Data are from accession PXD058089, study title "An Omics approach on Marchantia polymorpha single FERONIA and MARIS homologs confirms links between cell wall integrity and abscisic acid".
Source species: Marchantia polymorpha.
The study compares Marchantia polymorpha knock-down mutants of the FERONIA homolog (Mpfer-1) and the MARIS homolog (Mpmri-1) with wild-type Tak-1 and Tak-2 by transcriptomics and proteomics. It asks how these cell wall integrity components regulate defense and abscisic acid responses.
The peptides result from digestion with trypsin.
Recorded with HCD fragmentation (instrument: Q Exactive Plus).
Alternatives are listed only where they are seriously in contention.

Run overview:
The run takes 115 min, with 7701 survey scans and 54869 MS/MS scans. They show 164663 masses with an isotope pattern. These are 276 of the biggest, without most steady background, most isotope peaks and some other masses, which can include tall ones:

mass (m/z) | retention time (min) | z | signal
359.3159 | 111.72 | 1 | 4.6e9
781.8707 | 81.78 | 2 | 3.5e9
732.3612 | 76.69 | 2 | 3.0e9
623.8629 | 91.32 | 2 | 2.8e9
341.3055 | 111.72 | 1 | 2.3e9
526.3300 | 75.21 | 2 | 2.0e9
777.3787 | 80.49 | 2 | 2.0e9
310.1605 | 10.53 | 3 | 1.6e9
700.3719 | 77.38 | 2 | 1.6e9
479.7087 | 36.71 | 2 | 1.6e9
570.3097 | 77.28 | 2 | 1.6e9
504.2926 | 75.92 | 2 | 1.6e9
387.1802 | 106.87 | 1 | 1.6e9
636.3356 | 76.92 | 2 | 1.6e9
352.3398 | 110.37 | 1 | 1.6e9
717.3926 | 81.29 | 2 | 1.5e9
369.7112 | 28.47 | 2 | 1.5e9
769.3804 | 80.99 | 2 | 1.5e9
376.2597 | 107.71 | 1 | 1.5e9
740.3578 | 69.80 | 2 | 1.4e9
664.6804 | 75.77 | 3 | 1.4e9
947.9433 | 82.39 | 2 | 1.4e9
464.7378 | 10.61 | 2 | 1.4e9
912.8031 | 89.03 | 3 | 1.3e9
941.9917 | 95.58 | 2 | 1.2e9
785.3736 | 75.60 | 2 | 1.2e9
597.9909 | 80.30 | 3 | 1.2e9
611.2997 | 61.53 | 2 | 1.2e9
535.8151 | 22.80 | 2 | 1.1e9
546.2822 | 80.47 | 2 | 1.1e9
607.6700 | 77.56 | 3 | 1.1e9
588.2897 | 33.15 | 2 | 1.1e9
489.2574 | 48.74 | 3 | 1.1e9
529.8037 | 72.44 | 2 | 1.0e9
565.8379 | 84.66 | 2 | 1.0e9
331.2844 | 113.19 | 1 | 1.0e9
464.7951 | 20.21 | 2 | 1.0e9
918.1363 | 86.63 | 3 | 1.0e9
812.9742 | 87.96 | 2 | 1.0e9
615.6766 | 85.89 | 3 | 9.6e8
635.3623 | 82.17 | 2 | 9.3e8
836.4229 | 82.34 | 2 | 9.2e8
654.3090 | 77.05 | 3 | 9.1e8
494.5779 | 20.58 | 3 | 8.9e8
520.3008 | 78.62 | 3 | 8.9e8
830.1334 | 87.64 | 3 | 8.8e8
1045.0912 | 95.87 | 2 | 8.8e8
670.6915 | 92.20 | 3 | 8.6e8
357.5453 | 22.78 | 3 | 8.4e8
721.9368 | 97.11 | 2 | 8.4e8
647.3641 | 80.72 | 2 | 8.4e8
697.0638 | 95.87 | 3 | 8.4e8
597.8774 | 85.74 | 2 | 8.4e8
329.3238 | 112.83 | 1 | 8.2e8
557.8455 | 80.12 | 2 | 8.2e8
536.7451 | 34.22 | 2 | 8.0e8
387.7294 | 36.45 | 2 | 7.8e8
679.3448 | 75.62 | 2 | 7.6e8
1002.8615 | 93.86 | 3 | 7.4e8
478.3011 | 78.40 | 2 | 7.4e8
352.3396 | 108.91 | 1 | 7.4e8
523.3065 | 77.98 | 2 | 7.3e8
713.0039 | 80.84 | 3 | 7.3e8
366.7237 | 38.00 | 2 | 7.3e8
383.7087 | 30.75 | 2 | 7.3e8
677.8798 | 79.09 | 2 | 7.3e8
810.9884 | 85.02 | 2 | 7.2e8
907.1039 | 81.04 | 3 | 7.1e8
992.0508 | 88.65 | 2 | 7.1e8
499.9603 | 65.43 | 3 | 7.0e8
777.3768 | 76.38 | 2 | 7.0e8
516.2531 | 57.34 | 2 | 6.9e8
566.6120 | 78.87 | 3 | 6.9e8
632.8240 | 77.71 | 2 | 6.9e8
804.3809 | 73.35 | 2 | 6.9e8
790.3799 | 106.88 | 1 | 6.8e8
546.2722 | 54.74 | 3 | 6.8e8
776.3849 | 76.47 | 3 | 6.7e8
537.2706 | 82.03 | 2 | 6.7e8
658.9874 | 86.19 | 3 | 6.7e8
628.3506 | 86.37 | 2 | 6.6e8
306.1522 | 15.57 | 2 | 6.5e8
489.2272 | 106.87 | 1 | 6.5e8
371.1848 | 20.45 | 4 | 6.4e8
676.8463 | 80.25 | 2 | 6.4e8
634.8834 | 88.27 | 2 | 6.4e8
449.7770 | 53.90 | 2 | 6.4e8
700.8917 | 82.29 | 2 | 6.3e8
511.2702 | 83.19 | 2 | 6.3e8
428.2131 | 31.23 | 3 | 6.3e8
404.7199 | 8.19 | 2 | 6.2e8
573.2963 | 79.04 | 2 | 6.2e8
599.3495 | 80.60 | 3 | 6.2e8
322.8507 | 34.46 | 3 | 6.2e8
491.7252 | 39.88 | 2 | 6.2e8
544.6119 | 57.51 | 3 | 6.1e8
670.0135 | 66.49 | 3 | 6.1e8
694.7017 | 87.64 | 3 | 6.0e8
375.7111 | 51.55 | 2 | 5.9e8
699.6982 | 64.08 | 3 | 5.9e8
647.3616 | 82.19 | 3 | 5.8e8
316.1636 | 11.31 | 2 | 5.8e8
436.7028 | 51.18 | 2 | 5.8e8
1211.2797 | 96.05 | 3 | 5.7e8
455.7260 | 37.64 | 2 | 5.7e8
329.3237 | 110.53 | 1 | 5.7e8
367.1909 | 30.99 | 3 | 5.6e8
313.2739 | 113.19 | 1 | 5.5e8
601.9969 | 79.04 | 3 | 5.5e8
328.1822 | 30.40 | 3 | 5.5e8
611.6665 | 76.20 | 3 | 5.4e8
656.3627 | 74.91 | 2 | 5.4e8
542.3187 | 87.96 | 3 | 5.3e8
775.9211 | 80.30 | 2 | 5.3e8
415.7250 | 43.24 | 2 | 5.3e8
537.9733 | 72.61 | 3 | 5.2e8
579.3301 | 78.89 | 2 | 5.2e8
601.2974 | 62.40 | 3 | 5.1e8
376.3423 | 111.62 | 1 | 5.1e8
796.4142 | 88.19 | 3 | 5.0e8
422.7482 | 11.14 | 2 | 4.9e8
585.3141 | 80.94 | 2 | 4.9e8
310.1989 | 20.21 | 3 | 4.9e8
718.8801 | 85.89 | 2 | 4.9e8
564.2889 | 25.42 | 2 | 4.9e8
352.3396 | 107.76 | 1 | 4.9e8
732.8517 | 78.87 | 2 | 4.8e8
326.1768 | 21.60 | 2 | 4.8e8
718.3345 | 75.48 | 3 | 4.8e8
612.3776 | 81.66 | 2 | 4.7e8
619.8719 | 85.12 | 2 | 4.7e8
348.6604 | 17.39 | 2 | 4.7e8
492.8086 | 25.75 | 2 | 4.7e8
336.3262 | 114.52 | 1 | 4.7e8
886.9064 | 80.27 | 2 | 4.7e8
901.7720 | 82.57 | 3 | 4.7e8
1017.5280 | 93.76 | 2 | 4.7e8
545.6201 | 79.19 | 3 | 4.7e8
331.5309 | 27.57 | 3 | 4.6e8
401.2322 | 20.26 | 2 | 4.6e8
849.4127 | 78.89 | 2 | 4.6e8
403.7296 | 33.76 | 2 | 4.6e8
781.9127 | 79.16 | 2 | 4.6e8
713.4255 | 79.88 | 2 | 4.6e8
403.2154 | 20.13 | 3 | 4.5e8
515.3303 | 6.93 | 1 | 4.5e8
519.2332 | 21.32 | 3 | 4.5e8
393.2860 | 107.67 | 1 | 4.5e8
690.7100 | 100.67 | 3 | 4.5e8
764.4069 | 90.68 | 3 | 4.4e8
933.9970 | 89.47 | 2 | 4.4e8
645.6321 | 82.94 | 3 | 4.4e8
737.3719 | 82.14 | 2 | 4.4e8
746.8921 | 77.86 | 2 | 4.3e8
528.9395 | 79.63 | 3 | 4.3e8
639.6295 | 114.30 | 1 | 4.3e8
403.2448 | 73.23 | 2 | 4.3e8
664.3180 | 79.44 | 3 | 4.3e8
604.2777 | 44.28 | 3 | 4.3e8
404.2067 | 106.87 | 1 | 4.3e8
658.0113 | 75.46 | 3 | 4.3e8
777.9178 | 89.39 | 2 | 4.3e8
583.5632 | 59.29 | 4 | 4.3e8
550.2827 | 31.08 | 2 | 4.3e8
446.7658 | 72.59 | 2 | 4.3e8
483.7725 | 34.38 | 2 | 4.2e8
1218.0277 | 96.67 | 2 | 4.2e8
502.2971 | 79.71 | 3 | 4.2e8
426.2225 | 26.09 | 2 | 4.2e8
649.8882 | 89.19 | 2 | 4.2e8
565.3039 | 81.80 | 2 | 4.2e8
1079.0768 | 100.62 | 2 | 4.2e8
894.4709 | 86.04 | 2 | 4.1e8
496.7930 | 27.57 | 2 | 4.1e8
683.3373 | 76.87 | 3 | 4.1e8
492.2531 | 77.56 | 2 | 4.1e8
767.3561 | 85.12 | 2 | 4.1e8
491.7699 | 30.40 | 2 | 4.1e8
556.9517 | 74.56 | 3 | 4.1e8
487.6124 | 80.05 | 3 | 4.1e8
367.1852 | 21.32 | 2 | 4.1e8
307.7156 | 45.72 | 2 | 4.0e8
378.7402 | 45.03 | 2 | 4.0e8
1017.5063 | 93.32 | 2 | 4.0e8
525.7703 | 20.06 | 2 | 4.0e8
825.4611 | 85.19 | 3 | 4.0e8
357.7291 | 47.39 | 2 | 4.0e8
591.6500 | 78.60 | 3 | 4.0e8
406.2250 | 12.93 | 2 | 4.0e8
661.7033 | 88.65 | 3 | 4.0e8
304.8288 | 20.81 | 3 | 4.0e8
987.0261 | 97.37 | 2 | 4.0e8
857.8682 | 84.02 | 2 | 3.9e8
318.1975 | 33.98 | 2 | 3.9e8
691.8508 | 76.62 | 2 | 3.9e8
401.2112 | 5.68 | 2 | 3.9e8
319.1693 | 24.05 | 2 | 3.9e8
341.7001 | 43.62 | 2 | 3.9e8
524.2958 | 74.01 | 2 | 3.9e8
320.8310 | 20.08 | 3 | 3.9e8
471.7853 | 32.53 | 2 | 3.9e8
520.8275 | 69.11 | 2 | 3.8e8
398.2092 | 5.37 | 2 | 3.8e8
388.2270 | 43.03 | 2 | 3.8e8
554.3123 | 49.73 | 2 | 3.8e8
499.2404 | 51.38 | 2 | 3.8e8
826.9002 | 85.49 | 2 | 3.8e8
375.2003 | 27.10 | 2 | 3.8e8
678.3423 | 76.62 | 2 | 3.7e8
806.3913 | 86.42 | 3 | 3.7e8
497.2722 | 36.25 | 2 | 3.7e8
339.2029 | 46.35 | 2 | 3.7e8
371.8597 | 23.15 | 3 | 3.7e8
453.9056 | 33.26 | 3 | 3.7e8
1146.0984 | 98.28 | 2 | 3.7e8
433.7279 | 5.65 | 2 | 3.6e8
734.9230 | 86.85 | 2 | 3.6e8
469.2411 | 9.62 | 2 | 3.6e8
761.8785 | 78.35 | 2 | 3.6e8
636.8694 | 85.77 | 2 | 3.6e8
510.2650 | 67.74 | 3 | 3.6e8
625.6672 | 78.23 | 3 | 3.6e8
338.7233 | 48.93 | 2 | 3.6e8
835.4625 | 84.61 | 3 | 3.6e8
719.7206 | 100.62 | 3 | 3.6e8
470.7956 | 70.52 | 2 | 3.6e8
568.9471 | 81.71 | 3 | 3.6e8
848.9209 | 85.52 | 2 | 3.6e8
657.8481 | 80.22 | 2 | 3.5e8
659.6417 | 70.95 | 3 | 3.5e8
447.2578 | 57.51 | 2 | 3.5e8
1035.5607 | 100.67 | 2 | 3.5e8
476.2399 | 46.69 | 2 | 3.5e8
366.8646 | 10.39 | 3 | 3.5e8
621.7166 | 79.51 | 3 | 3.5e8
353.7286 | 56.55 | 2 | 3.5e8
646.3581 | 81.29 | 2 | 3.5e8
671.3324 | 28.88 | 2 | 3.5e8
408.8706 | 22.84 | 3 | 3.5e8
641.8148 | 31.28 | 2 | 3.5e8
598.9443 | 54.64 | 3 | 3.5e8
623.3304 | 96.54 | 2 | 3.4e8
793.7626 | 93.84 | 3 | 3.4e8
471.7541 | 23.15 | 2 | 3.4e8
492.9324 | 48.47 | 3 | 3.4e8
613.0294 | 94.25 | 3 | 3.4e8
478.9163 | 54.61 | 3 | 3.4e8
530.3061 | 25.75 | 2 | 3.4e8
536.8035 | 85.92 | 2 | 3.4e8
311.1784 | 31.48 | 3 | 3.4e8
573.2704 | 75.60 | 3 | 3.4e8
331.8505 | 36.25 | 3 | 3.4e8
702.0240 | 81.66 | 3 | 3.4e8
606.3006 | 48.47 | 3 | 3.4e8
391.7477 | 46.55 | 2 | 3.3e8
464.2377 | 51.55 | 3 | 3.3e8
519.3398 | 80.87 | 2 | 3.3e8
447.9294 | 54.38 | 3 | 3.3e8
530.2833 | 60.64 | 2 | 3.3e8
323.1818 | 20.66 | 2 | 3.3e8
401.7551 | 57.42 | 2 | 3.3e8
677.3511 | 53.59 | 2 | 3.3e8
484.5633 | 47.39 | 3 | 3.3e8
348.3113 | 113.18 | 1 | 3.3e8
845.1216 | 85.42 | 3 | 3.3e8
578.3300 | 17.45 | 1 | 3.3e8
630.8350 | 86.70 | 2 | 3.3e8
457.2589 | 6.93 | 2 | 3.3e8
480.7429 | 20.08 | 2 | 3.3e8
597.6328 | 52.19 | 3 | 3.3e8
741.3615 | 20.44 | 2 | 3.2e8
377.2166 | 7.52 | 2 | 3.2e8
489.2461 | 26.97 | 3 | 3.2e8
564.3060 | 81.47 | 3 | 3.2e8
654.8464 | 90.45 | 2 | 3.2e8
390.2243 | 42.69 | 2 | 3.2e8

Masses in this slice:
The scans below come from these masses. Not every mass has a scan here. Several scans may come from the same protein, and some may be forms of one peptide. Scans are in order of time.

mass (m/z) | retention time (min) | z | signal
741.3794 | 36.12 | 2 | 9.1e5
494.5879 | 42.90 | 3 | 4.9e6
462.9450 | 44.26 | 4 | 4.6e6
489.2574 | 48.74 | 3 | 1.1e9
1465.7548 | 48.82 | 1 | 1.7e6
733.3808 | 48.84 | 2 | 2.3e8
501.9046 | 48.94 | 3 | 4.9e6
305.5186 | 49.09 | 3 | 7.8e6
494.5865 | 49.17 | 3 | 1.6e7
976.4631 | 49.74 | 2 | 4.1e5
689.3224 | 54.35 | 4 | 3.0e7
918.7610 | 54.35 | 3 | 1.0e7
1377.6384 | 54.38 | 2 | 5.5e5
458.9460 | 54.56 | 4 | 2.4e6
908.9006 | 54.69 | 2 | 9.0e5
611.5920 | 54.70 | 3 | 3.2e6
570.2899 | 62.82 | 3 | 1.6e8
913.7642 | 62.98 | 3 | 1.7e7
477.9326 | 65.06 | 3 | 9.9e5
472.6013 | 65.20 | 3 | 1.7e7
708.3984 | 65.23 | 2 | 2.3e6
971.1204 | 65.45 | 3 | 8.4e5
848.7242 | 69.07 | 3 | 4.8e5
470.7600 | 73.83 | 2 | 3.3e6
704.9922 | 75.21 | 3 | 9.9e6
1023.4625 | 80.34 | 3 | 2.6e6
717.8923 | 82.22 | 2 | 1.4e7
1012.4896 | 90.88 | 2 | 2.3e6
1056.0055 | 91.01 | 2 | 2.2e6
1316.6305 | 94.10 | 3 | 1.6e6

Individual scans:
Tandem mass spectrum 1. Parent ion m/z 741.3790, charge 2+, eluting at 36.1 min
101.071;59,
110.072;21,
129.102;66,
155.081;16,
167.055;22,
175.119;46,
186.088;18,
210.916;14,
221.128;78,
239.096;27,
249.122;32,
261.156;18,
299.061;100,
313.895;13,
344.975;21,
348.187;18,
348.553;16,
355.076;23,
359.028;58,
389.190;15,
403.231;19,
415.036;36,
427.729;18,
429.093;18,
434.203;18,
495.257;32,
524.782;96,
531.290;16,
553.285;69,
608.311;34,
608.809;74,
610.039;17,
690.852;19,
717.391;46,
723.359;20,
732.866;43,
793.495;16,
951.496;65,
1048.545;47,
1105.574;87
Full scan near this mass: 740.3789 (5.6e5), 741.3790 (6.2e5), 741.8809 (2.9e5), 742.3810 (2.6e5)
Candidate peptides: unknown

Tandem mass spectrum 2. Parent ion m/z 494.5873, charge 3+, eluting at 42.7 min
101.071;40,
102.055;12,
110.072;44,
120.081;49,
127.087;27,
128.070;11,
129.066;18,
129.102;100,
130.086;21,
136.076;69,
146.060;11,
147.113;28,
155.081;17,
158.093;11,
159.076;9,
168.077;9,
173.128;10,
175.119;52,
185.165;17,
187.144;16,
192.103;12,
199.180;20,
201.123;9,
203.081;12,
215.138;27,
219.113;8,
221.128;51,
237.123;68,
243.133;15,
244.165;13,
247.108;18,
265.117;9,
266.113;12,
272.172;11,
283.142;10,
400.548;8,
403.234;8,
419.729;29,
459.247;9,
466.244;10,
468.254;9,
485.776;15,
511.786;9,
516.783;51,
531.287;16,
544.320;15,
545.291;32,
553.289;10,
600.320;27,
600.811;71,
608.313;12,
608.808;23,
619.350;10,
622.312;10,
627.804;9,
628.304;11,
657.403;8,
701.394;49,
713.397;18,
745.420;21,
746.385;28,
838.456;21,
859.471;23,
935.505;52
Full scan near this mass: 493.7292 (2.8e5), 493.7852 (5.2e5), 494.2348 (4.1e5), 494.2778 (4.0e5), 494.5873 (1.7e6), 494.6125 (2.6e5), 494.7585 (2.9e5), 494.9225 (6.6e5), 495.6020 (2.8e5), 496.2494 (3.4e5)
Candidate peptides: unassigned

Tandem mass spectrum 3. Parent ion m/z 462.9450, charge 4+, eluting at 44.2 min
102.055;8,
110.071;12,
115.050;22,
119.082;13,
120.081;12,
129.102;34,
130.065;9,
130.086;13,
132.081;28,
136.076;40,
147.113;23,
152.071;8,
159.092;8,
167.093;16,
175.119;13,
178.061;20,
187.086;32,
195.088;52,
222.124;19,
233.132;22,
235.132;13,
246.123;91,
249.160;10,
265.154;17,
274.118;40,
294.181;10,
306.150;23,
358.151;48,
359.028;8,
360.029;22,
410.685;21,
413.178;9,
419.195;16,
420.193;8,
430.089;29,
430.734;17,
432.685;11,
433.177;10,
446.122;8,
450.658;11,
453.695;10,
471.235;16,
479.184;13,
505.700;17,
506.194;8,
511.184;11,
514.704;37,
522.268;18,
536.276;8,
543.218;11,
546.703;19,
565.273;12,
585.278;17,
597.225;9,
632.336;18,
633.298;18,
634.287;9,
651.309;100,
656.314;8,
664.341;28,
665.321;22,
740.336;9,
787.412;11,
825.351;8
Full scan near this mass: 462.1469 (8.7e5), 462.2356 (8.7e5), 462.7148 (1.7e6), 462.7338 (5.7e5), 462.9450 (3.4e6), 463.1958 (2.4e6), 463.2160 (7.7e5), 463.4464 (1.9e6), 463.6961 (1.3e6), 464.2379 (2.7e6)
Candidate peptides: no peptide assigned

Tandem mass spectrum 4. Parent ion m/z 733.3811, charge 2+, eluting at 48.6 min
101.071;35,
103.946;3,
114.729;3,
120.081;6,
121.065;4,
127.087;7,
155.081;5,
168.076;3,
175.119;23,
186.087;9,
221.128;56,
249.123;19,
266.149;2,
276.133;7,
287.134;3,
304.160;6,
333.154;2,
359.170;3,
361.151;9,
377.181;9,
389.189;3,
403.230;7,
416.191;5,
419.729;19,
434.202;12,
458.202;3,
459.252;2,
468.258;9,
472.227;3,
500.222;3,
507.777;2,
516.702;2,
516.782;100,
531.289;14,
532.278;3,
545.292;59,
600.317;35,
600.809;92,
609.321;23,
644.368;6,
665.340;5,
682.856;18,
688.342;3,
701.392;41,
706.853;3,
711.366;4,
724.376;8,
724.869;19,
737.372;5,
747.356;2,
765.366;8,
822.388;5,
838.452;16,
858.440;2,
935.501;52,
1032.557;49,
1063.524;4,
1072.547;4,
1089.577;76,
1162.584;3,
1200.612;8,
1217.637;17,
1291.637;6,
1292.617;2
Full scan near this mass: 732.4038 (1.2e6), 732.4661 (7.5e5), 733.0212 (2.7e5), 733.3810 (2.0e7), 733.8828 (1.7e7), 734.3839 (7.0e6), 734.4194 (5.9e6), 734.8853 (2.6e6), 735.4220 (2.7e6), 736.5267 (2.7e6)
Candidate peptides:
  TFQGPPHGIQVER [0.99]
Fragment assignments: 101.071 = imm(Q) | 120.081 = imm(F) | 127.087 = internal-GP-CO | 155.081 = internal-GP | 175.119 = y1 | 186.087 = internal-QG | 221.128 = a2 | 249.123 = b2 | 276.133 = internal-FQ | 287.134 = y2-NH3 | 304.160 = y2 | 333.154 = internal-FQG | 359.170 = b3-H2O | 377.181 = b3 | 403.230 = y3 | 416.191 = b4-H2O | 419.729 = y7^2+ | 434.202 = b4 | 459.252 = y8-H2O^2+ | 468.258 = y8^2+ | 507.777 = y9-H2O^2+ | 516.782 = y9^2+ | 531.289 = y4 | 545.292 = y10^2+ | 600.317 = y11-H2O^2+ | 600.809 = y11-NH3^2+ | 609.321 = y11^2+ | 644.368 = y5 | 682.856 = y12^2+ | 701.392 = y6 | 724.376 = precursor-H2O^2+ | 724.869 = precursor-NH3^2+ | 737.372 = a7 | 747.356 = b7-H2O | 765.366 = b7 | 822.388 = b8 | 838.452 = y7 | 935.501 = y8 | 1032.557 = y9 | 1063.524 = b10 | 1072.547 = y10-NH3 | 1089.577 = y10 | 1200.612 = y11-NH3 | 1217.637 = y11 | 1291.637 = b12

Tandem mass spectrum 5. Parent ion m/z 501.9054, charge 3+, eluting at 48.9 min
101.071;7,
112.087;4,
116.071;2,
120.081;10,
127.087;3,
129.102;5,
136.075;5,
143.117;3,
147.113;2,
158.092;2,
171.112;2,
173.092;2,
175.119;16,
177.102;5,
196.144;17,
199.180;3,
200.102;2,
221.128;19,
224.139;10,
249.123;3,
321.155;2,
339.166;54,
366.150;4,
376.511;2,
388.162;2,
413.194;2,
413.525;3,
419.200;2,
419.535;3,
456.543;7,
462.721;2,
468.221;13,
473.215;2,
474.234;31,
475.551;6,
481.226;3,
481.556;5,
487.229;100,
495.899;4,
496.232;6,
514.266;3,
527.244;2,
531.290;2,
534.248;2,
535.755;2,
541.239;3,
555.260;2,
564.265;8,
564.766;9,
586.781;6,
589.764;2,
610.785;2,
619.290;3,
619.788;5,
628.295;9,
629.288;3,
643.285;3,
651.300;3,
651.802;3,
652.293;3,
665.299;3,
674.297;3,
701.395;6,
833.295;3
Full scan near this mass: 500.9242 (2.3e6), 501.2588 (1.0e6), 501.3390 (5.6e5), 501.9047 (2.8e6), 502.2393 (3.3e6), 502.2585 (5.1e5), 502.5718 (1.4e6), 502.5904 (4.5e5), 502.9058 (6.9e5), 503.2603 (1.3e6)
Candidate peptides: unidentified

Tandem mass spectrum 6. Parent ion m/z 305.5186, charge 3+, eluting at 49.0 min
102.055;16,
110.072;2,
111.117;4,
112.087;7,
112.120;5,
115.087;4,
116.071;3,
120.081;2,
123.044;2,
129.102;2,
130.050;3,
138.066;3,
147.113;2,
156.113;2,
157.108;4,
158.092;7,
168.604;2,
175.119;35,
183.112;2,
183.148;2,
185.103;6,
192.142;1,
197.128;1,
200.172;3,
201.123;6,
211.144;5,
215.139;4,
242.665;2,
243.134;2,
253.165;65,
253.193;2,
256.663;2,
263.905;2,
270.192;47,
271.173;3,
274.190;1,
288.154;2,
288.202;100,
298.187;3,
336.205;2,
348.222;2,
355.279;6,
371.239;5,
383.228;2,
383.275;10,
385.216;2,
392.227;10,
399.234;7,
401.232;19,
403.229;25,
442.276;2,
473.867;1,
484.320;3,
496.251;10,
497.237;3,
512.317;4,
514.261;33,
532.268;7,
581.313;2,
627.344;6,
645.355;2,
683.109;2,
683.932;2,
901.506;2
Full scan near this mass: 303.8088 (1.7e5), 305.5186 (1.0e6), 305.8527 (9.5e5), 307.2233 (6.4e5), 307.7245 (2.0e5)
Candidate peptides:
  LRLEDLR [0.99]
Fragment assignments: 102.055 = imm(E) | 112.087 = imm(R-NH3) | 157.108 = y1-H2O | 158.092 = y1-NH3 | 175.119 = y1 | 192.142 = b3^2+ | 215.139 = internal-LE-CO | 243.134 = internal-LE | 253.165 = b2-NH3 | 256.663 = b4^2+ | 270.192 = b2 | 271.173 = y2-NH3 | 288.202 = y2 | 355.279 = a3 | 383.275 = b3 | 385.216 = y3-H2O | 392.227 = y6-H2O^2+ | 399.234 = internal-RLE | 401.232 = y6^2+ | 403.229 = y3 | 484.320 = a4 | 512.317 = b4 | 514.261 = y4-H2O | 532.268 = y4 | 627.344 = b5 | 645.355 = y5

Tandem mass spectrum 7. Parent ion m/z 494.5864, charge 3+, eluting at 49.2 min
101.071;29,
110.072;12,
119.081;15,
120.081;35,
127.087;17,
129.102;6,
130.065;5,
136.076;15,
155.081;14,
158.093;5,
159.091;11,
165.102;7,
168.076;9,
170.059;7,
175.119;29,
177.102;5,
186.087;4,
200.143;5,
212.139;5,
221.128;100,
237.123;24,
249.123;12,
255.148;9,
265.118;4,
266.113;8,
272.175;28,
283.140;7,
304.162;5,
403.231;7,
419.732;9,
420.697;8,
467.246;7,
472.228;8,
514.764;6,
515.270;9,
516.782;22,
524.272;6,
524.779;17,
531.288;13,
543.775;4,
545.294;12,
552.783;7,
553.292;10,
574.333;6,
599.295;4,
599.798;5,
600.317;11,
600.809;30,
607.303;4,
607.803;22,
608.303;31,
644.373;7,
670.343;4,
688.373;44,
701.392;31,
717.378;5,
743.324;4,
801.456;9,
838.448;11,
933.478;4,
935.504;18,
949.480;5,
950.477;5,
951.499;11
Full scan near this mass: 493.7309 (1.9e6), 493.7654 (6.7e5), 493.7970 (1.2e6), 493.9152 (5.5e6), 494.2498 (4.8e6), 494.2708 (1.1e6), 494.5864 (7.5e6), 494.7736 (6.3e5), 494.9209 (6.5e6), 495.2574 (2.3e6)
Candidate peptides:
  TFQGP[Oxidation]PHGIQVER [0.40]
  TFQGPP[Oxidation]HGIQVER [0.30]
  another sequence or form [0.30]
Same sequence; the site is what is uncertain.
Fragment assignments (best match): 101.071 = imm(Q) | 110.072 = imm(H) | 120.081 = imm(F) | 158.093 = y1-NH3 | 175.119 = y1 | 186.087 = internal-QG | 221.128 = a2 | 249.123 = b2 | 304.162 = y2 | 403.231 = y3 | 419.732 = y7^2+ | 524.779 = y9^2+ | 531.288 = y4 | 553.292 = y10^2+ | 644.373 = y5 | 701.392 = y6 | 838.448 = y7 | 935.504 = y8

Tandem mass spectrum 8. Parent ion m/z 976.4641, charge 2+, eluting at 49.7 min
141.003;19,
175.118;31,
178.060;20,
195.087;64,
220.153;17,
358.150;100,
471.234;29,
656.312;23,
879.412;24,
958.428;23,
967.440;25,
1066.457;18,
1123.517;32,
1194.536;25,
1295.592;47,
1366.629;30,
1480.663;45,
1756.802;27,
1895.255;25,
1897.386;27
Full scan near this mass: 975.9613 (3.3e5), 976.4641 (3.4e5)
Candidate peptides:
  GHYLNATAGTC[Carbamidomethyl]EEMLKR at M+1 [0.90]
Fragment assignments: 175.118 = y1 | 195.087 = b2 | 358.150 = b3 | 471.234 = b4 | 656.312 = b6 | 967.440 = precursor-NH3^2+ | 1123.517 = y9 | 1194.536 = y10 | 1295.592 = y11 | 1366.629 = y12 | 1480.663 = y13 | 1756.802 = y15

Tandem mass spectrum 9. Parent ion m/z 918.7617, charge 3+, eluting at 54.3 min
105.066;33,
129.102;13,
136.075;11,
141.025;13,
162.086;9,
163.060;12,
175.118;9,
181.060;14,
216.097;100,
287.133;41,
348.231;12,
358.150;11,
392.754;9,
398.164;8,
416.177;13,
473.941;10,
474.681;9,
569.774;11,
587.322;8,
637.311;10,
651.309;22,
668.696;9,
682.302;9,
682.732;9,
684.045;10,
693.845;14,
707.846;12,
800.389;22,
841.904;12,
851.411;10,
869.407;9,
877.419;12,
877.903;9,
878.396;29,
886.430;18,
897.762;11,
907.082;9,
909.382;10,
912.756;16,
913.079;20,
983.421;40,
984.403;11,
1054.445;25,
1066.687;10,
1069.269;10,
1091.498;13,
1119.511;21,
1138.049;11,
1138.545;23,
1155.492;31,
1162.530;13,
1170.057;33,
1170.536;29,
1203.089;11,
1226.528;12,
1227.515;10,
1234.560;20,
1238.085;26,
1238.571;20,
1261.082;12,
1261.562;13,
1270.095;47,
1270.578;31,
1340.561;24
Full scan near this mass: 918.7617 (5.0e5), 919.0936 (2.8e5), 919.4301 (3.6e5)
Candidate peptides:
  SQAETGEIKGHYLNATAGTC[Carbamidomethyl]EEM[Oxidation]LK [0.90]
Fragment assignments: 129.102 = y1-H2O | 136.075 = imm(Y) | 216.097 = b2 | 287.133 = b3 | 358.150 = internal-GHY | 398.164 = b4-H2O | 416.177 = b4 | 569.774 = b11^2+ | 651.309 = b12^2+ | 707.846 = b13^2+ | 800.389 = b15^2+ | 841.904 = b16-H2O^2+ | 877.419 = b17-H2O^2+ | 886.430 = b17^2+ | 909.382 = y7-NH3 | 912.756 = precursor-H2O^3+ | 913.079 = precursor-NH3^3+ | 983.421 = y8 | 1054.445 = y9 | 1091.498 = y10-CH4SO | 1119.511 = y20^2+ | 1138.049 = y21-CH4SO^2+ | 1138.545 = b11 | 1155.492 = y10 | 1162.530 = y11-CH4SO | 1170.057 = y21^2+ | 1226.528 = y11 | 1234.560 = y22^2+ | 1238.085 = y23-CH4SO^2+ | 1261.082 = y23-H2O^2+ | 1261.562 = y23-NH3^2+ | 1270.095 = y23^2+ | 1340.561 = y12

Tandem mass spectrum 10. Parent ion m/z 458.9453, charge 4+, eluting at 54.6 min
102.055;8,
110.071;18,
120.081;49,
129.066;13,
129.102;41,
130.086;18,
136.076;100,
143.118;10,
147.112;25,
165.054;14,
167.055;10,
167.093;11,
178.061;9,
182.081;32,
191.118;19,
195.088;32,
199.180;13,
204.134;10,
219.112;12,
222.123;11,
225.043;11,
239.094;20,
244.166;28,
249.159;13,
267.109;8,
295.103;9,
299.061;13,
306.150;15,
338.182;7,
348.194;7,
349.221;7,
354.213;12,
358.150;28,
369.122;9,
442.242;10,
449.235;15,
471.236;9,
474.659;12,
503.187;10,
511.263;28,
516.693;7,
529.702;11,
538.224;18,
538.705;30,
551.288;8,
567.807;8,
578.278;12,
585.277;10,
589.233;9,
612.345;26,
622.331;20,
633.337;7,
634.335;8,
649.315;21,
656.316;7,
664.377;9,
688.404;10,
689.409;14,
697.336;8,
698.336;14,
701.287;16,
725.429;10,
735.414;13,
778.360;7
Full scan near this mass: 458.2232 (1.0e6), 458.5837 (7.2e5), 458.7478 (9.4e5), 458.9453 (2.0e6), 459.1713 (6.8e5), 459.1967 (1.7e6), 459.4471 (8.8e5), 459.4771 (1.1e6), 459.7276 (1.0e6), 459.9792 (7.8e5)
Candidate peptides:
  GHYLNATAGTC[Carbamidomethyl]EEMLK, carrying a calcium ion in place of two protons (+37.947 Da) at an undetermined site [0.90]
Fragment assignments: 102.055 = imm(E) | 110.071 = imm(H) | 129.102 = y1-H2O | 130.086 = y1-NH3 | 136.076 = imm(Y) | 147.112 = y1 | 167.093 = a2 | 195.088 = b2 | 358.150 = b3 | 471.236 = b4 | 503.187 = y8^2+ | 529.702 = y9-H2O^2+ | 538.705 = y9^2+ | 585.277 = b5 | 589.233 = y10^2+ | 656.316 = b6

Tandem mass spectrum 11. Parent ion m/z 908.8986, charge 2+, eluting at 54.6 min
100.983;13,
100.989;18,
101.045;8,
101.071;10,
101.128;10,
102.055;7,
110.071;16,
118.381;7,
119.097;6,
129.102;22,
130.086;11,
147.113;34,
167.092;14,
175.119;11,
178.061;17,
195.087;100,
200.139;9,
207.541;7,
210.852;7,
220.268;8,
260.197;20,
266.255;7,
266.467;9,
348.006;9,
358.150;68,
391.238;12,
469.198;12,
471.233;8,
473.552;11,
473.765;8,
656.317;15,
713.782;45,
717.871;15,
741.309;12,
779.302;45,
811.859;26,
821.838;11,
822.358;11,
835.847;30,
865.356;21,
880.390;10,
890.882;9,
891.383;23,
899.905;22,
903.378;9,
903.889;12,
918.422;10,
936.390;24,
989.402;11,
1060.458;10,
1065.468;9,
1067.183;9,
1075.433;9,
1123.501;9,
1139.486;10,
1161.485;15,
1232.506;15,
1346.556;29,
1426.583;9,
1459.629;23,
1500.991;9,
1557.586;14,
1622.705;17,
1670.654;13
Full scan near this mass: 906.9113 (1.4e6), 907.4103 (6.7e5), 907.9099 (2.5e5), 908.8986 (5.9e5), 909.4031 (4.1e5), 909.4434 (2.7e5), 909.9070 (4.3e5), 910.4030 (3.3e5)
Compared with scan 10, this peptide measures about 15.97 Da lighter. The peaks in common include scan 10's b2, b3, b4, b6 and y1.
Candidate peptides:
  GHYLNATAGTC[Carbamidomethyl]EEMLK with a sodium ion in place of a proton (+21.982 Da); the site is not settled [0.90]
Fragment assignments: 102.055 = imm(E) | 110.071 = imm(H) | 129.102 = y1-H2O | 130.086 = y1-NH3 | 147.113 = y1 | 167.092 = a2 | 195.087 = b2 | 260.197 = y2 | 358.150 = b3 | 391.238 = y3 | 471.233 = b4 | 656.317 = b6 | 713.782 = b13^2+ | 779.302 = b14^2+ | 811.859 = y14^2+ | 835.847 = b15^2+ | 880.390 = y15^2+ | 899.905 = precursor-H2O^2+ | 989.402 = y8 | 1060.458 = y9 | 1161.485 = y10 | 1232.506 = y11 | 1346.556 = y12 | 1426.583 = b13 | 1459.629 = y13 | 1557.586 = b14 | 1622.705 = y14

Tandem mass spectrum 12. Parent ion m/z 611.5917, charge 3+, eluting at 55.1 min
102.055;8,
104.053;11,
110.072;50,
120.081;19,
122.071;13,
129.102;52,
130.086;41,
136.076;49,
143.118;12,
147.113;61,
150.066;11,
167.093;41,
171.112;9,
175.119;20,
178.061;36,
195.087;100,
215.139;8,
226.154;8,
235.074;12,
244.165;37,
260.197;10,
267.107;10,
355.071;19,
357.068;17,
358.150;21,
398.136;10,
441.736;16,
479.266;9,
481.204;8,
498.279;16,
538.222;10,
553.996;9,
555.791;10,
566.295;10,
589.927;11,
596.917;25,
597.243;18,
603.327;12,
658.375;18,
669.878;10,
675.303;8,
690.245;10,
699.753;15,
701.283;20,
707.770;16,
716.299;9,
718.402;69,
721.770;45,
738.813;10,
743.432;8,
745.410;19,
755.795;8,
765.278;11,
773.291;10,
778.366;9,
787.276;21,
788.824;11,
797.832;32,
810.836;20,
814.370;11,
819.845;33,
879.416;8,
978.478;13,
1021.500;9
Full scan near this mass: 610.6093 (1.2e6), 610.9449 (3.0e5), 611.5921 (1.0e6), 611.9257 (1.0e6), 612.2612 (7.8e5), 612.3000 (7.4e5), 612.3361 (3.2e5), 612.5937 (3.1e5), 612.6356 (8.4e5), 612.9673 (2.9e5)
Candidate peptides:
  GHYLNATAGTC[Carbamidomethyl]EEMLK + a calcium ion in place of two protons (+37.947 Da) (site open) [0.40]
  another sequence or form [0.60]
Fragment assignments: 102.055 = imm(E) | 104.053 = imm(M) | 110.072 = imm(H) | 129.102 = y1-H2O | 130.086 = y1-NH3 | 136.076 = imm(Y) | 147.113 = y1 | 167.093 = a2 | 195.087 = b2 | 260.197 = y2 | 358.150 = b3 | 721.770 = b13^2+ | 810.836 = y14-H2O^2+ | 819.845 = y14^2+

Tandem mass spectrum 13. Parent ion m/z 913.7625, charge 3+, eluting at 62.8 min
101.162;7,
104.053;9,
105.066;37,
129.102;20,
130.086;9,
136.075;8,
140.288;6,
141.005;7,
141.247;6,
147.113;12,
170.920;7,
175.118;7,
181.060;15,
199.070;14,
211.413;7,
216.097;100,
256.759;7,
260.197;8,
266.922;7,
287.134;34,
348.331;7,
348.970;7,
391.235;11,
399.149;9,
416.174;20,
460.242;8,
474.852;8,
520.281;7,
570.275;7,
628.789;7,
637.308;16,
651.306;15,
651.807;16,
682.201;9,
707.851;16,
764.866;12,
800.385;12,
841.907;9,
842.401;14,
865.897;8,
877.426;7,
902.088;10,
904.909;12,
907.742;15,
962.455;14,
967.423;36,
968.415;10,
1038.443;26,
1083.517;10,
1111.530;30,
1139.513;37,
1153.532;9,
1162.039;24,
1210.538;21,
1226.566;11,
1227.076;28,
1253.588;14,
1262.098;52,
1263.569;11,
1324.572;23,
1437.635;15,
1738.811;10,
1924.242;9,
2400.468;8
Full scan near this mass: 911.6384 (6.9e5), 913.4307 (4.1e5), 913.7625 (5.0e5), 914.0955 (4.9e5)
Candidate peptides:
  SQAETGEIKGHYLNATAGTC[Carbamidomethyl]EEMLK at M+1 [0.99]
Fragment assignments: 104.053 = imm(M) | 129.102 = y1-H2O | 130.086 = y1-NH3 | 136.075 = imm(Y) | 147.113 = y1 | 199.070 = b2-NH3 | 216.097 = b2 | 260.197 = y2 | 287.134 = b3 | 391.235 = y3 | 399.149 = b4-NH3 | 416.174 = b4 | 520.281 = y4 | 651.306 = b12^2+ | 651.807 = b12^2+ M+1 | 707.851 = b13^2+ | 764.866 = b14^2+ | 800.385 = b15^2+ | 841.907 = b16-H2O^2+ | 842.401 = b16-NH3^2+ | 877.426 = b17-H2O^2+ | 907.742 = precursor-NH3^3+ | 967.423 = y8 | 1038.443 = y9 | 1111.530 = y20^2+ | 1139.513 = y10 | 1153.532 = y21-NH3^2+ | 1162.039 = y21^2+ | 1210.538 = y11 | 1226.566 = y22^2+ | 1227.076 = y22^2+ M+1 | 1253.588 = y23-NH3^2+ | 1262.098 = y23^2+ | 1324.572 = y12

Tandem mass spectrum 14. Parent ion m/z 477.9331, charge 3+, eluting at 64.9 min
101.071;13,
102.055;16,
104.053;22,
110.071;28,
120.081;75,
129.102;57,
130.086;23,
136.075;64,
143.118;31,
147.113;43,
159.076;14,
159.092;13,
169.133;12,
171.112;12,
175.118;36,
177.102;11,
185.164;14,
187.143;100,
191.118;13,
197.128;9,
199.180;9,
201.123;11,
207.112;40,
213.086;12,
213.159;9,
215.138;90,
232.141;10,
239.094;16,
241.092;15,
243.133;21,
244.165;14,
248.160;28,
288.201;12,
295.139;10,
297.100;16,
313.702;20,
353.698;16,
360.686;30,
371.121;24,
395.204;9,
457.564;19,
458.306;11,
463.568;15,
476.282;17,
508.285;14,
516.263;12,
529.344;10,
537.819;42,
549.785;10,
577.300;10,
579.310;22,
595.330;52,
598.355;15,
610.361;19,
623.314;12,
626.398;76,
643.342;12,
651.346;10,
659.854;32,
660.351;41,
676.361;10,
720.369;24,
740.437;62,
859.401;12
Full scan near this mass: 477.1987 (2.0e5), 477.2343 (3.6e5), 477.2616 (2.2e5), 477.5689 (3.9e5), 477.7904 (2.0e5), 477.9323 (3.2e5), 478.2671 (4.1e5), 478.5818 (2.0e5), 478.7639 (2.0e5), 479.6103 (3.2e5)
Candidate peptides:
  LEDLRIP[Oxidation]PAYTK [0.55]
  LEDLRIPP[Oxidation]AYTK [0.05]
  another sequence or form [0.40]
Same sequence; the site is what is uncertain.
Fragment assignments (best match): 102.055 = imm(E) | 129.102 = y1-H2O | 130.086 = y1-NH3 | 136.075 = imm(Y) | 147.113 = y1 | 215.138 = a2 | 243.133 = b2 | 248.160 = y2 | 537.819 = y9^2+ | 579.310 = y5 | 595.330 = y10^2+ | 643.342 = b11^2+ | 651.346 = y11-NH3^2+ | 659.854 = y11^2+ | 660.351 = y11^2+ M+1 | 740.437 = b6

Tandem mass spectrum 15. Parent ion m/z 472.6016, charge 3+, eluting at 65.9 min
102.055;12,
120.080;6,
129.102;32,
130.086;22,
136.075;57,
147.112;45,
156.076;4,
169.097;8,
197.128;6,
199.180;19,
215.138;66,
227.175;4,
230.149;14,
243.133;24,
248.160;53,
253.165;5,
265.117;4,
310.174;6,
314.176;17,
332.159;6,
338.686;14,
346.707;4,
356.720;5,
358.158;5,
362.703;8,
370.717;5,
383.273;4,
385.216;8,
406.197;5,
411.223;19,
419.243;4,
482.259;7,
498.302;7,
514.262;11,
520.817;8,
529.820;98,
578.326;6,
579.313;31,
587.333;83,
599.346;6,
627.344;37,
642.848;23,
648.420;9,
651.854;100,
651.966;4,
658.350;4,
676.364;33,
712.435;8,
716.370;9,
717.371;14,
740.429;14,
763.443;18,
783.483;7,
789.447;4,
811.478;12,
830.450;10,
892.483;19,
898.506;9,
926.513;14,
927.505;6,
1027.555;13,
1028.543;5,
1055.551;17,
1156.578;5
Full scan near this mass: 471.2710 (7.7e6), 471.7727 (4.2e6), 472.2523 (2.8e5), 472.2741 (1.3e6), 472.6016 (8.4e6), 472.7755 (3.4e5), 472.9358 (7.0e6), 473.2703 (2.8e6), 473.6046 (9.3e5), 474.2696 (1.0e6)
Candidate peptides:
  LEDLRIPPAYTK [0.99]
Fragment assignments: 102.055 = imm(E) | 129.102 = y1-H2O | 130.086 = y1-NH3 | 136.075 = imm(Y) | 147.112 = y1 | 169.097 = internal-PA | 215.138 = a2 | 230.149 = y2-H2O | 243.133 = b2 | 248.160 = y2 | 265.117 = internal-YT | 314.176 = b5^2+ | 332.159 = internal-PAY | 338.686 = y6^2+ | 358.158 = b3 | 370.717 = b6^2+ | 383.273 = internal-LRI | 385.216 = internal-DLR | 411.223 = y3 | 419.243 = b7^2+ | 482.259 = y4 | 498.302 = internal-DLRI | 514.262 = internal-EDLR | 520.817 = y9-H2O^2+ | 529.820 = y9^2+ | 578.326 = y10-H2O^2+ | 579.313 = y5 | 587.333 = y10^2+ | 599.346 = a5 | 627.344 = b5 | 642.848 = y11-H2O^2+ | 651.854 = y11^2+ | 658.350 = y6-H2O | 676.364 = y6 | 712.435 = a6 | 740.429 = b6 | 789.447 = y7

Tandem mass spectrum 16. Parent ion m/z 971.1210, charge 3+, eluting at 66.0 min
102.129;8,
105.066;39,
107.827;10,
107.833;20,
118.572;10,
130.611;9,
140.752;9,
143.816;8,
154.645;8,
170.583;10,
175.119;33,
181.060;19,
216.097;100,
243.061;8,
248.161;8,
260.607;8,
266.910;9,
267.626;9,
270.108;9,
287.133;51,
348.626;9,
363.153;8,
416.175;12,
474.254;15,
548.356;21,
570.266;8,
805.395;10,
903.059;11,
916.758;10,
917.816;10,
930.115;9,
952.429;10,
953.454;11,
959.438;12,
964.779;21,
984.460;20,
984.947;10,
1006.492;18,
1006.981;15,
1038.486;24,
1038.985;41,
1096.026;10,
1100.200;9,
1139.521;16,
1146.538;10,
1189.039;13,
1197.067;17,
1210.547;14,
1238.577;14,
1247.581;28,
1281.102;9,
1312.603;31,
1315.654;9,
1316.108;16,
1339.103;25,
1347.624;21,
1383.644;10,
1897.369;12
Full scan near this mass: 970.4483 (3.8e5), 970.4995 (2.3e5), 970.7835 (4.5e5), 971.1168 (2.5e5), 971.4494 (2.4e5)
Against scan 9, this peptide measures about 157.08 Da heavier. Recurring here: that scan's b2, b3 and b4.
Candidate peptides:
  SQAETGEIKGHYLN[Deamidated]ATAGTC[Carbamidomethyl]EEM[Oxidation]LKR [0.70]
  SQAETGEIKGHYLNATAGTC[Carbamidomethyl]EEM[Oxidation]LKR at M+1 [0.05]
  another sequence or form [0.25]
The 1 Da shift has two readings: isotope or deamidation.
Fragment assignments (best match): 175.119 = y1 | 216.097 = b2 | 270.108 = b3-NH3 | 287.133 = b3 | 416.175 = b4 | 570.266 = y9^2+ | 984.460 = y17^2+ | 1096.026 = y19-H2O^2+ | 1139.521 = y9 | 1210.547 = y10

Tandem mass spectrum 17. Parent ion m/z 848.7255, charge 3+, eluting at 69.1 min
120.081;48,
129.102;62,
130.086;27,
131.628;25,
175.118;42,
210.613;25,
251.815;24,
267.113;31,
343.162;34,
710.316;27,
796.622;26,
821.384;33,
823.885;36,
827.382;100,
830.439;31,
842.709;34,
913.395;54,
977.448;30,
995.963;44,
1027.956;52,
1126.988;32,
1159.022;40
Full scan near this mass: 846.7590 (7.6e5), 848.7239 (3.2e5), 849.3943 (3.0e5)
Candidate peptides:
  GGLDFTKDDENVNSQPFM[Oxidation]RW[Oxidation]R [0.30]
  another sequence or form [0.70]
Fragment assignments: 120.081 = imm(F) | 175.118 = y1 | 343.162 = b4 | 827.382 = y5 | 842.709 = precursor-H2O^3+ | 913.395 = y14^2+ | 977.448 = y15^2+ | 995.963 = y16-CH4SO^2+ | 1027.956 = y16^2+ | 1159.022 = y18^2+

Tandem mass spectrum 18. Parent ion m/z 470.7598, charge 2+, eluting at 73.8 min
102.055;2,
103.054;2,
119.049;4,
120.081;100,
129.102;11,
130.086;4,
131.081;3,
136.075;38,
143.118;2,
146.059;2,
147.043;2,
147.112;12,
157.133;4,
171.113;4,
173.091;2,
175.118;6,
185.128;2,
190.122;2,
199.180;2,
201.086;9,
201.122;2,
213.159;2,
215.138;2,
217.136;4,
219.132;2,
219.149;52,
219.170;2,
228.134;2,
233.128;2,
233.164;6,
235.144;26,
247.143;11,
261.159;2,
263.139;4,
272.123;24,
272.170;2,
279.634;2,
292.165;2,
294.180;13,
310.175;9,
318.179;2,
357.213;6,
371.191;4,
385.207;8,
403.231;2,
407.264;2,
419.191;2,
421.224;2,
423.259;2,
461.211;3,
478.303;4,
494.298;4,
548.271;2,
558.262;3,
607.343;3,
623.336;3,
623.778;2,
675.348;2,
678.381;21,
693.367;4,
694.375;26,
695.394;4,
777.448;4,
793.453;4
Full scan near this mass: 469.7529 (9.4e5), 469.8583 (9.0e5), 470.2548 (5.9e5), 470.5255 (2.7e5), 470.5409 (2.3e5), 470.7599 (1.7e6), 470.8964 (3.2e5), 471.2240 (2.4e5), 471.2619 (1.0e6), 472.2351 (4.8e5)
Candidate peptides:
  FVAEAIYK [0.99]
Fragment assignments: 102.055 = imm(E) | 120.081 = imm(F) | 129.102 = y1-H2O | 130.086 = y1-NH3 | 136.075 = imm(Y) | 143.118 = internal-VA-CO | 147.112 = y1 | 157.133 = internal-AI-CO | 171.113 = internal-VA | 173.091 = internal-AE-CO | 185.128 = internal-AI | 201.086 = internal-AE | 219.149 = a2 | 247.143 = b2 | 272.123 = internal-AEA | 292.165 = y2-H2O | 310.175 = y2 | 318.179 = b3 | 371.191 = internal-VAEA | 385.207 = internal-AEAI | 423.259 = y3 | 494.298 = y4 | 623.336 = y5 | 694.375 = y6

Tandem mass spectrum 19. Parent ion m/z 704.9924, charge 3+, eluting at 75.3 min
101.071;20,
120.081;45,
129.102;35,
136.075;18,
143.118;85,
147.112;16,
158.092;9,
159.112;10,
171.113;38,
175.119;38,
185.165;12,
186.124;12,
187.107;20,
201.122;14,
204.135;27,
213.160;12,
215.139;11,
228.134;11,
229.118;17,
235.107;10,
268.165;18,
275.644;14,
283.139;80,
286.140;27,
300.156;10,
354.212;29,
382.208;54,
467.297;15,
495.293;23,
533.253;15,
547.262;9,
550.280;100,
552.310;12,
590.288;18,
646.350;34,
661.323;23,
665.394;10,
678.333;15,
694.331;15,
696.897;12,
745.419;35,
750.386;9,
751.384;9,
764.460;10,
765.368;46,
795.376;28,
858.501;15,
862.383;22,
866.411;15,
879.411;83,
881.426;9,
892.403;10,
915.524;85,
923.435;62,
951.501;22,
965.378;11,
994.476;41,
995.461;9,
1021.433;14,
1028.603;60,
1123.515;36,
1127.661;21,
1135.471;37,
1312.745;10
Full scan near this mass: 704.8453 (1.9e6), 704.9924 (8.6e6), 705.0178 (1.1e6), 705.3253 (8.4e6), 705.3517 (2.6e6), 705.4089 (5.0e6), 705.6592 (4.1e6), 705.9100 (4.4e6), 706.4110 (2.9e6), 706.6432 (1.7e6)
Candidate peptides:
  GLDFTKDDENVNSQPFMR [0.99]
Fragment assignments: 101.071 = imm(Q) | 120.081 = imm(F) | 143.118 = a2 | 158.092 = y1-NH3 | 171.113 = b2 | 175.119 = y1 | 275.644 = y4^2+ | 286.140 = b3 | 533.253 = y4-NH3 | 550.280 = y4 | 678.333 = y5 | 765.368 = y6 | 862.383 = y7-NH3 | 879.411 = y7 | 892.403 = b8

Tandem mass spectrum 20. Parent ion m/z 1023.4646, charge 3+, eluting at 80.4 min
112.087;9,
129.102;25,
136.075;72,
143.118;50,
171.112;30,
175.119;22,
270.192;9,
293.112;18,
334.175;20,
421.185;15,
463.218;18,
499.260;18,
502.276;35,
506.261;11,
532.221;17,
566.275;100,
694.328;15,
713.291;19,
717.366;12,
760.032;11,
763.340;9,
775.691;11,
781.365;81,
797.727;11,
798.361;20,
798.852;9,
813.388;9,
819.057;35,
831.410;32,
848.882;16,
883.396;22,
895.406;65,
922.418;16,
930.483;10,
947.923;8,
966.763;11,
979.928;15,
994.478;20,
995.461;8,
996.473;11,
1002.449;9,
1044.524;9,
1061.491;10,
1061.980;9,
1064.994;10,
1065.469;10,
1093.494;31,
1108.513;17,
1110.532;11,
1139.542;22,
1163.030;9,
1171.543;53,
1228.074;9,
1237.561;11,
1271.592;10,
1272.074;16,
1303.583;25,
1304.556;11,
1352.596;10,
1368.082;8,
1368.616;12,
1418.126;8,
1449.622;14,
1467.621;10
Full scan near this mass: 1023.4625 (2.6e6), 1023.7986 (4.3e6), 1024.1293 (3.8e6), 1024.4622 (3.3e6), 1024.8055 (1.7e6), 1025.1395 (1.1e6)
Candidate peptides:
  AVYEC[Trioxidation]LRGGLDFTKDDENVNSQPFM[Oxidation]R [0.85]
  another sequence or form [0.15]
Fragment assignments: 112.087 = imm(R-NH3) | 136.075 = imm(Y) | 143.118 = a2 | 171.112 = b2 | 175.119 = y1 | 270.192 = internal-LR | 293.112 = internal-YE | 334.175 = b3 | 421.185 = internal-C[Trioxidation]LR | 463.218 = b4 | 502.276 = y4-CH4SO | 566.275 = y4 | 694.328 = y5 | 717.366 = y6-CH4SO | 781.365 = y6 | 798.361 = y13^2+ | 831.410 = y7-CH4SO | 848.882 = y14^2+ | 883.396 = b7 | 895.406 = y7 | 922.418 = y15^2+ | 930.483 = y8-CH4SO | 966.763 = y24^3+ | 979.928 = y16^2+ | 994.478 = y8 | 1044.524 = y9-CH4SO | 1061.491 = y19-CH4SO^2+ | 1064.994 = y18^2+ | 1093.494 = y19^2+ | 1108.513 = y9 | 1110.532 = b10 | 1139.542 = y20-CH4SO^2+ | 1163.030 = y20-NH3^2+ | 1171.543 = y20^2+ | 1228.074 = y21^2+ | 1237.561 = y10 | 1303.583 = y22^2+ | 1352.596 = y11 | 1449.622 = y24^2+ | 1467.621 = y12

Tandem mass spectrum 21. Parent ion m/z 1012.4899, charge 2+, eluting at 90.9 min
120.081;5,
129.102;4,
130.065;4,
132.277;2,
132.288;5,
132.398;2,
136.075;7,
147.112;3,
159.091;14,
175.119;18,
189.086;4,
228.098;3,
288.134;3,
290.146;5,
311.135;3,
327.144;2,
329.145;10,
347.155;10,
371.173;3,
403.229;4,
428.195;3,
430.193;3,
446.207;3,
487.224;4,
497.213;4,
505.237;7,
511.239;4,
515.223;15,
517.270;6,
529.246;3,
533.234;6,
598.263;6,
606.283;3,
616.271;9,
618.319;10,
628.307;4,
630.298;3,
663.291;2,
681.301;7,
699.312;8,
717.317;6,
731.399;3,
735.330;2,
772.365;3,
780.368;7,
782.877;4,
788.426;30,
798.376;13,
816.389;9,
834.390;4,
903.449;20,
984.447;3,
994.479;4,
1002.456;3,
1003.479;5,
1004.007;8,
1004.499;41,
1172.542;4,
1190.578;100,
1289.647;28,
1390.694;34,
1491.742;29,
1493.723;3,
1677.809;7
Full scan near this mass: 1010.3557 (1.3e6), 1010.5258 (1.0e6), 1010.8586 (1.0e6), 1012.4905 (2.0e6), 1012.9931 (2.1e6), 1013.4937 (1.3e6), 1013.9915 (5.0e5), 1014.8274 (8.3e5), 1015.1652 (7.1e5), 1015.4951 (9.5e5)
Candidate peptides:
  STGTWTTVWTDGLTNLDR [0.99]
Fragment assignments: 159.091 = imm(W) | 175.119 = y1 | 189.086 = b2 | 228.098 = b3-H2O | 288.134 = internal-TW | 290.146 = y2 | 329.145 = b4-H2O | 347.155 = b4 | 403.229 = y3 | 505.237 = a5 | 515.223 = b5-H2O | 517.270 = y4 | 533.234 = b5 | 616.271 = b6-H2O | 618.319 = y5 | 717.317 = b7-H2O | 731.399 = y6 | 735.330 = b7 | 788.426 = y7 | 816.389 = b8-H2O | 834.390 = b8 | 903.449 = y8 | 1003.479 = precursor-H2O^2+ | 1004.499 = y9 | 1190.578 = y10 | 1289.647 = y11 | 1390.694 = y12 | 1491.742 = y13 | 1677.809 = y14

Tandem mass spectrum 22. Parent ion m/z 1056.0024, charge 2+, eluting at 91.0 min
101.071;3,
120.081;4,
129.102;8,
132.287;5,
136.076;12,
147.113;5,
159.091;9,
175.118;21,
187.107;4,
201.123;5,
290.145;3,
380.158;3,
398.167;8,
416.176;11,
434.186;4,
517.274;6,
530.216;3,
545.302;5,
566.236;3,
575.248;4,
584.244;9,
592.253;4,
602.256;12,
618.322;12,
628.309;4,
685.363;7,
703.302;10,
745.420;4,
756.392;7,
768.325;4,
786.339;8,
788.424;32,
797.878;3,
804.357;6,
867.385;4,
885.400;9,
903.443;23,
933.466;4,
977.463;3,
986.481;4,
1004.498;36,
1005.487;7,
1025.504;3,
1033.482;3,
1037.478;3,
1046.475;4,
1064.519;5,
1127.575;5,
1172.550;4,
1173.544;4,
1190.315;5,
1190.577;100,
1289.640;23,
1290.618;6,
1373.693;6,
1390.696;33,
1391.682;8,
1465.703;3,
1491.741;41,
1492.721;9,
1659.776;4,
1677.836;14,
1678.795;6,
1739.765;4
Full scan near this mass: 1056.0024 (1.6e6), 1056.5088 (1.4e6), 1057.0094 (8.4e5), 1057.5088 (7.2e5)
Against scan 21, this peptide measures about 87.02 Da heavier. Recurring here: scan 21's y7, y8, y9, y10, y11, y12, y13 and y14. Shifted by that mass: scan 21's b4 to 434.186 (b5 here).
Candidate peptides:
  SSTGTWTTVWTDGLTNLDR [0.99]
Fragment assignments: 159.091 = imm(W) | 175.118 = y1 | 201.123 = internal-TV | 290.145 = y2 | 416.176 = b5-H2O | 434.186 = b5 | 517.274 = y4 | 602.256 = b6-H2O | 618.322 = y5 | 703.302 = b7-H2O | 788.424 = y7 | 804.357 = b8-H2O | 903.443 = y8 | 986.481 = y9-H2O | 1004.498 = y9 | 1172.550 = y10-H2O | 1173.544 = y10-NH3 | 1190.577 = y10 | 1289.640 = y11 | 1390.696 = y12 | 1491.741 = y13 | 1677.836 = y14

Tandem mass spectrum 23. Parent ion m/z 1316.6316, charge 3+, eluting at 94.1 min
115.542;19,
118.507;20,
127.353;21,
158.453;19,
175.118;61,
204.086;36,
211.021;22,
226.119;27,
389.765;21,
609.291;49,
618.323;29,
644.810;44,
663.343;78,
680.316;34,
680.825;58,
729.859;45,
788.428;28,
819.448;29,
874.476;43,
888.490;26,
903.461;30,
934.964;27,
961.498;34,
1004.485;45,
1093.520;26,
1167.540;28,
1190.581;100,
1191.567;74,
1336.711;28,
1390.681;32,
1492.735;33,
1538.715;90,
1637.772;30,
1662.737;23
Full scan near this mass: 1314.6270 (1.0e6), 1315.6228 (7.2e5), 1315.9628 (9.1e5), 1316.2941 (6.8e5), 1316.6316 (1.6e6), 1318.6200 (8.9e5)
Candidate peptides:
  MTPQP[Oxidation]GVPAEEAGNAVAAESSTGTWTTVWTDGLTNLDR at M+1 [0.40]
  MTPQPGVPAEEAGNAVAAESSTGTW[Oxidation]TTVWTDGLTNLDR at M+1 [0.05]
  another sequence or form [0.55]
Same sequence; the site is what is uncertain.
Fragment assignments (best match): 175.118 = y1 | 618.323 = y5 | 788.428 = y7 | 903.461 = y8 | 1004.485 = y9 | 1190.581 = y10 | 1191.567 = y22^2+ | 1390.681 = y12

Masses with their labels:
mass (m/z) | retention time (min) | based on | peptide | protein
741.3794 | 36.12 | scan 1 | no label | -
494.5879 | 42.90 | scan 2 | no label | -
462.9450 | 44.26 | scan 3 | no label | -
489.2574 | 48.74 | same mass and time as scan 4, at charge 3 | TFQGPPHGIQVER | rbcL
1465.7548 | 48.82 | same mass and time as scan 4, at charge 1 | TFQGPPHGIQVER | rbcL
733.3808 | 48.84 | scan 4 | TFQGPPHGIQVER | rbcL
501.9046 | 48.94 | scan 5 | no label | -
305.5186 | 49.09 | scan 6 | LRLEDLR | rbcL
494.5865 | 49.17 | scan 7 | TFQGP[Oxidation]PHGIQVER (only a guess) | rbcL, if the peptide is right
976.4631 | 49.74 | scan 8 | GHYLNATAGTC[Carbamidomethyl]EEMLKR at M+1 | rbcL
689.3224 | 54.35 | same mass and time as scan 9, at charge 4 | SQAETGEIKGHYLNATAGTC[Carbamidomethyl]EEM[Oxidation]LK | rbcL
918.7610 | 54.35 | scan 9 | SQAETGEIKGHYLNATAGTC[Carbamidomethyl]EEM[Oxidation]LK | rbcL
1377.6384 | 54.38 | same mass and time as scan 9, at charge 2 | SQAETGEIKGHYLNATAGTC[Carbamidomethyl]EEM[Oxidation]LK | rbcL
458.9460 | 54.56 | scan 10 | GHYLNATAGTC[Carbamidomethyl]EEMLK with a calcium ion in place of two protons (+37.947 Da) (unlocalised) | rbcL
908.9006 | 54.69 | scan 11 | GHYLNATAGTC[Carbamidomethyl]EEMLK with a sodium ion in place of a proton (+21.982 Da) (unlocalised) | rbcL
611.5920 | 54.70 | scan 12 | GHYLNATAGTC[Carbamidomethyl]EEMLK plus a calcium ion in place of two protons (+37.947 Da), site not determined (only a guess) | rbcL, if the peptide is right
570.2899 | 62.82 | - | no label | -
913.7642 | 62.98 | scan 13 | SQAETGEIKGHYLNATAGTC[Carbamidomethyl]EEMLK at M+1 | rbcL
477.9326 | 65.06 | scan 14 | LEDLRIP[Oxidation]PAYTK (uncertain) | rbcL, if the peptide is right
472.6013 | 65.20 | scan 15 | LEDLRIPPAYTK | rbcL
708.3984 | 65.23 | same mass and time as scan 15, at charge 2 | LEDLRIPPAYTK | rbcL
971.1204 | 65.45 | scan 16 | SQAETGEIKGHYLN[Deamidated]ATAGTC[Carbamidomethyl]EEM[Oxidation]LKR (uncertain) | rbcL, if the peptide is right
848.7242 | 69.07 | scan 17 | GGLDFTKDDENVNSQPFM[Oxidation]RW[Oxidation]R (only a guess) | rbcL, if the peptide is right
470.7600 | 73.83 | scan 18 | FVAEAIYK | rbcL
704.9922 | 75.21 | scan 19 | GLDFTKDDENVNSQPFMR | rbcL
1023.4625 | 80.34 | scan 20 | AVYEC[Trioxidation]LRGGLDFTKDDENVNSQPFM[Oxidation]R | rbcL
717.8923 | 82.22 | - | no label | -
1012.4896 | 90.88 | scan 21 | STGTWTTVWTDGLTNLDR | rbcL
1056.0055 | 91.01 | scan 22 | SSTGTWTTVWTDGLTNLDR | rbcL
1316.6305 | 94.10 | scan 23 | MTPQP[Oxidation]GVPAEEAGNAVAAESSTGTWTTVWTDGLTNLDR at M+1 (only a guess) | rbcL, if the peptide is right

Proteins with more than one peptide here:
- Scans 4, 6, 8, 9, 10, 11, 13, 15, 18, 19, 20, 21 and 22: 11 peptides of Ribulose bisphosphate carboxylase large chain (rbcL, P06292). These scans cover residues 61-79, 133-159, 188-213 and 220-253 of its 475 residues. Scans 7, 12, 14, 16, 17 and 23 may belong here too.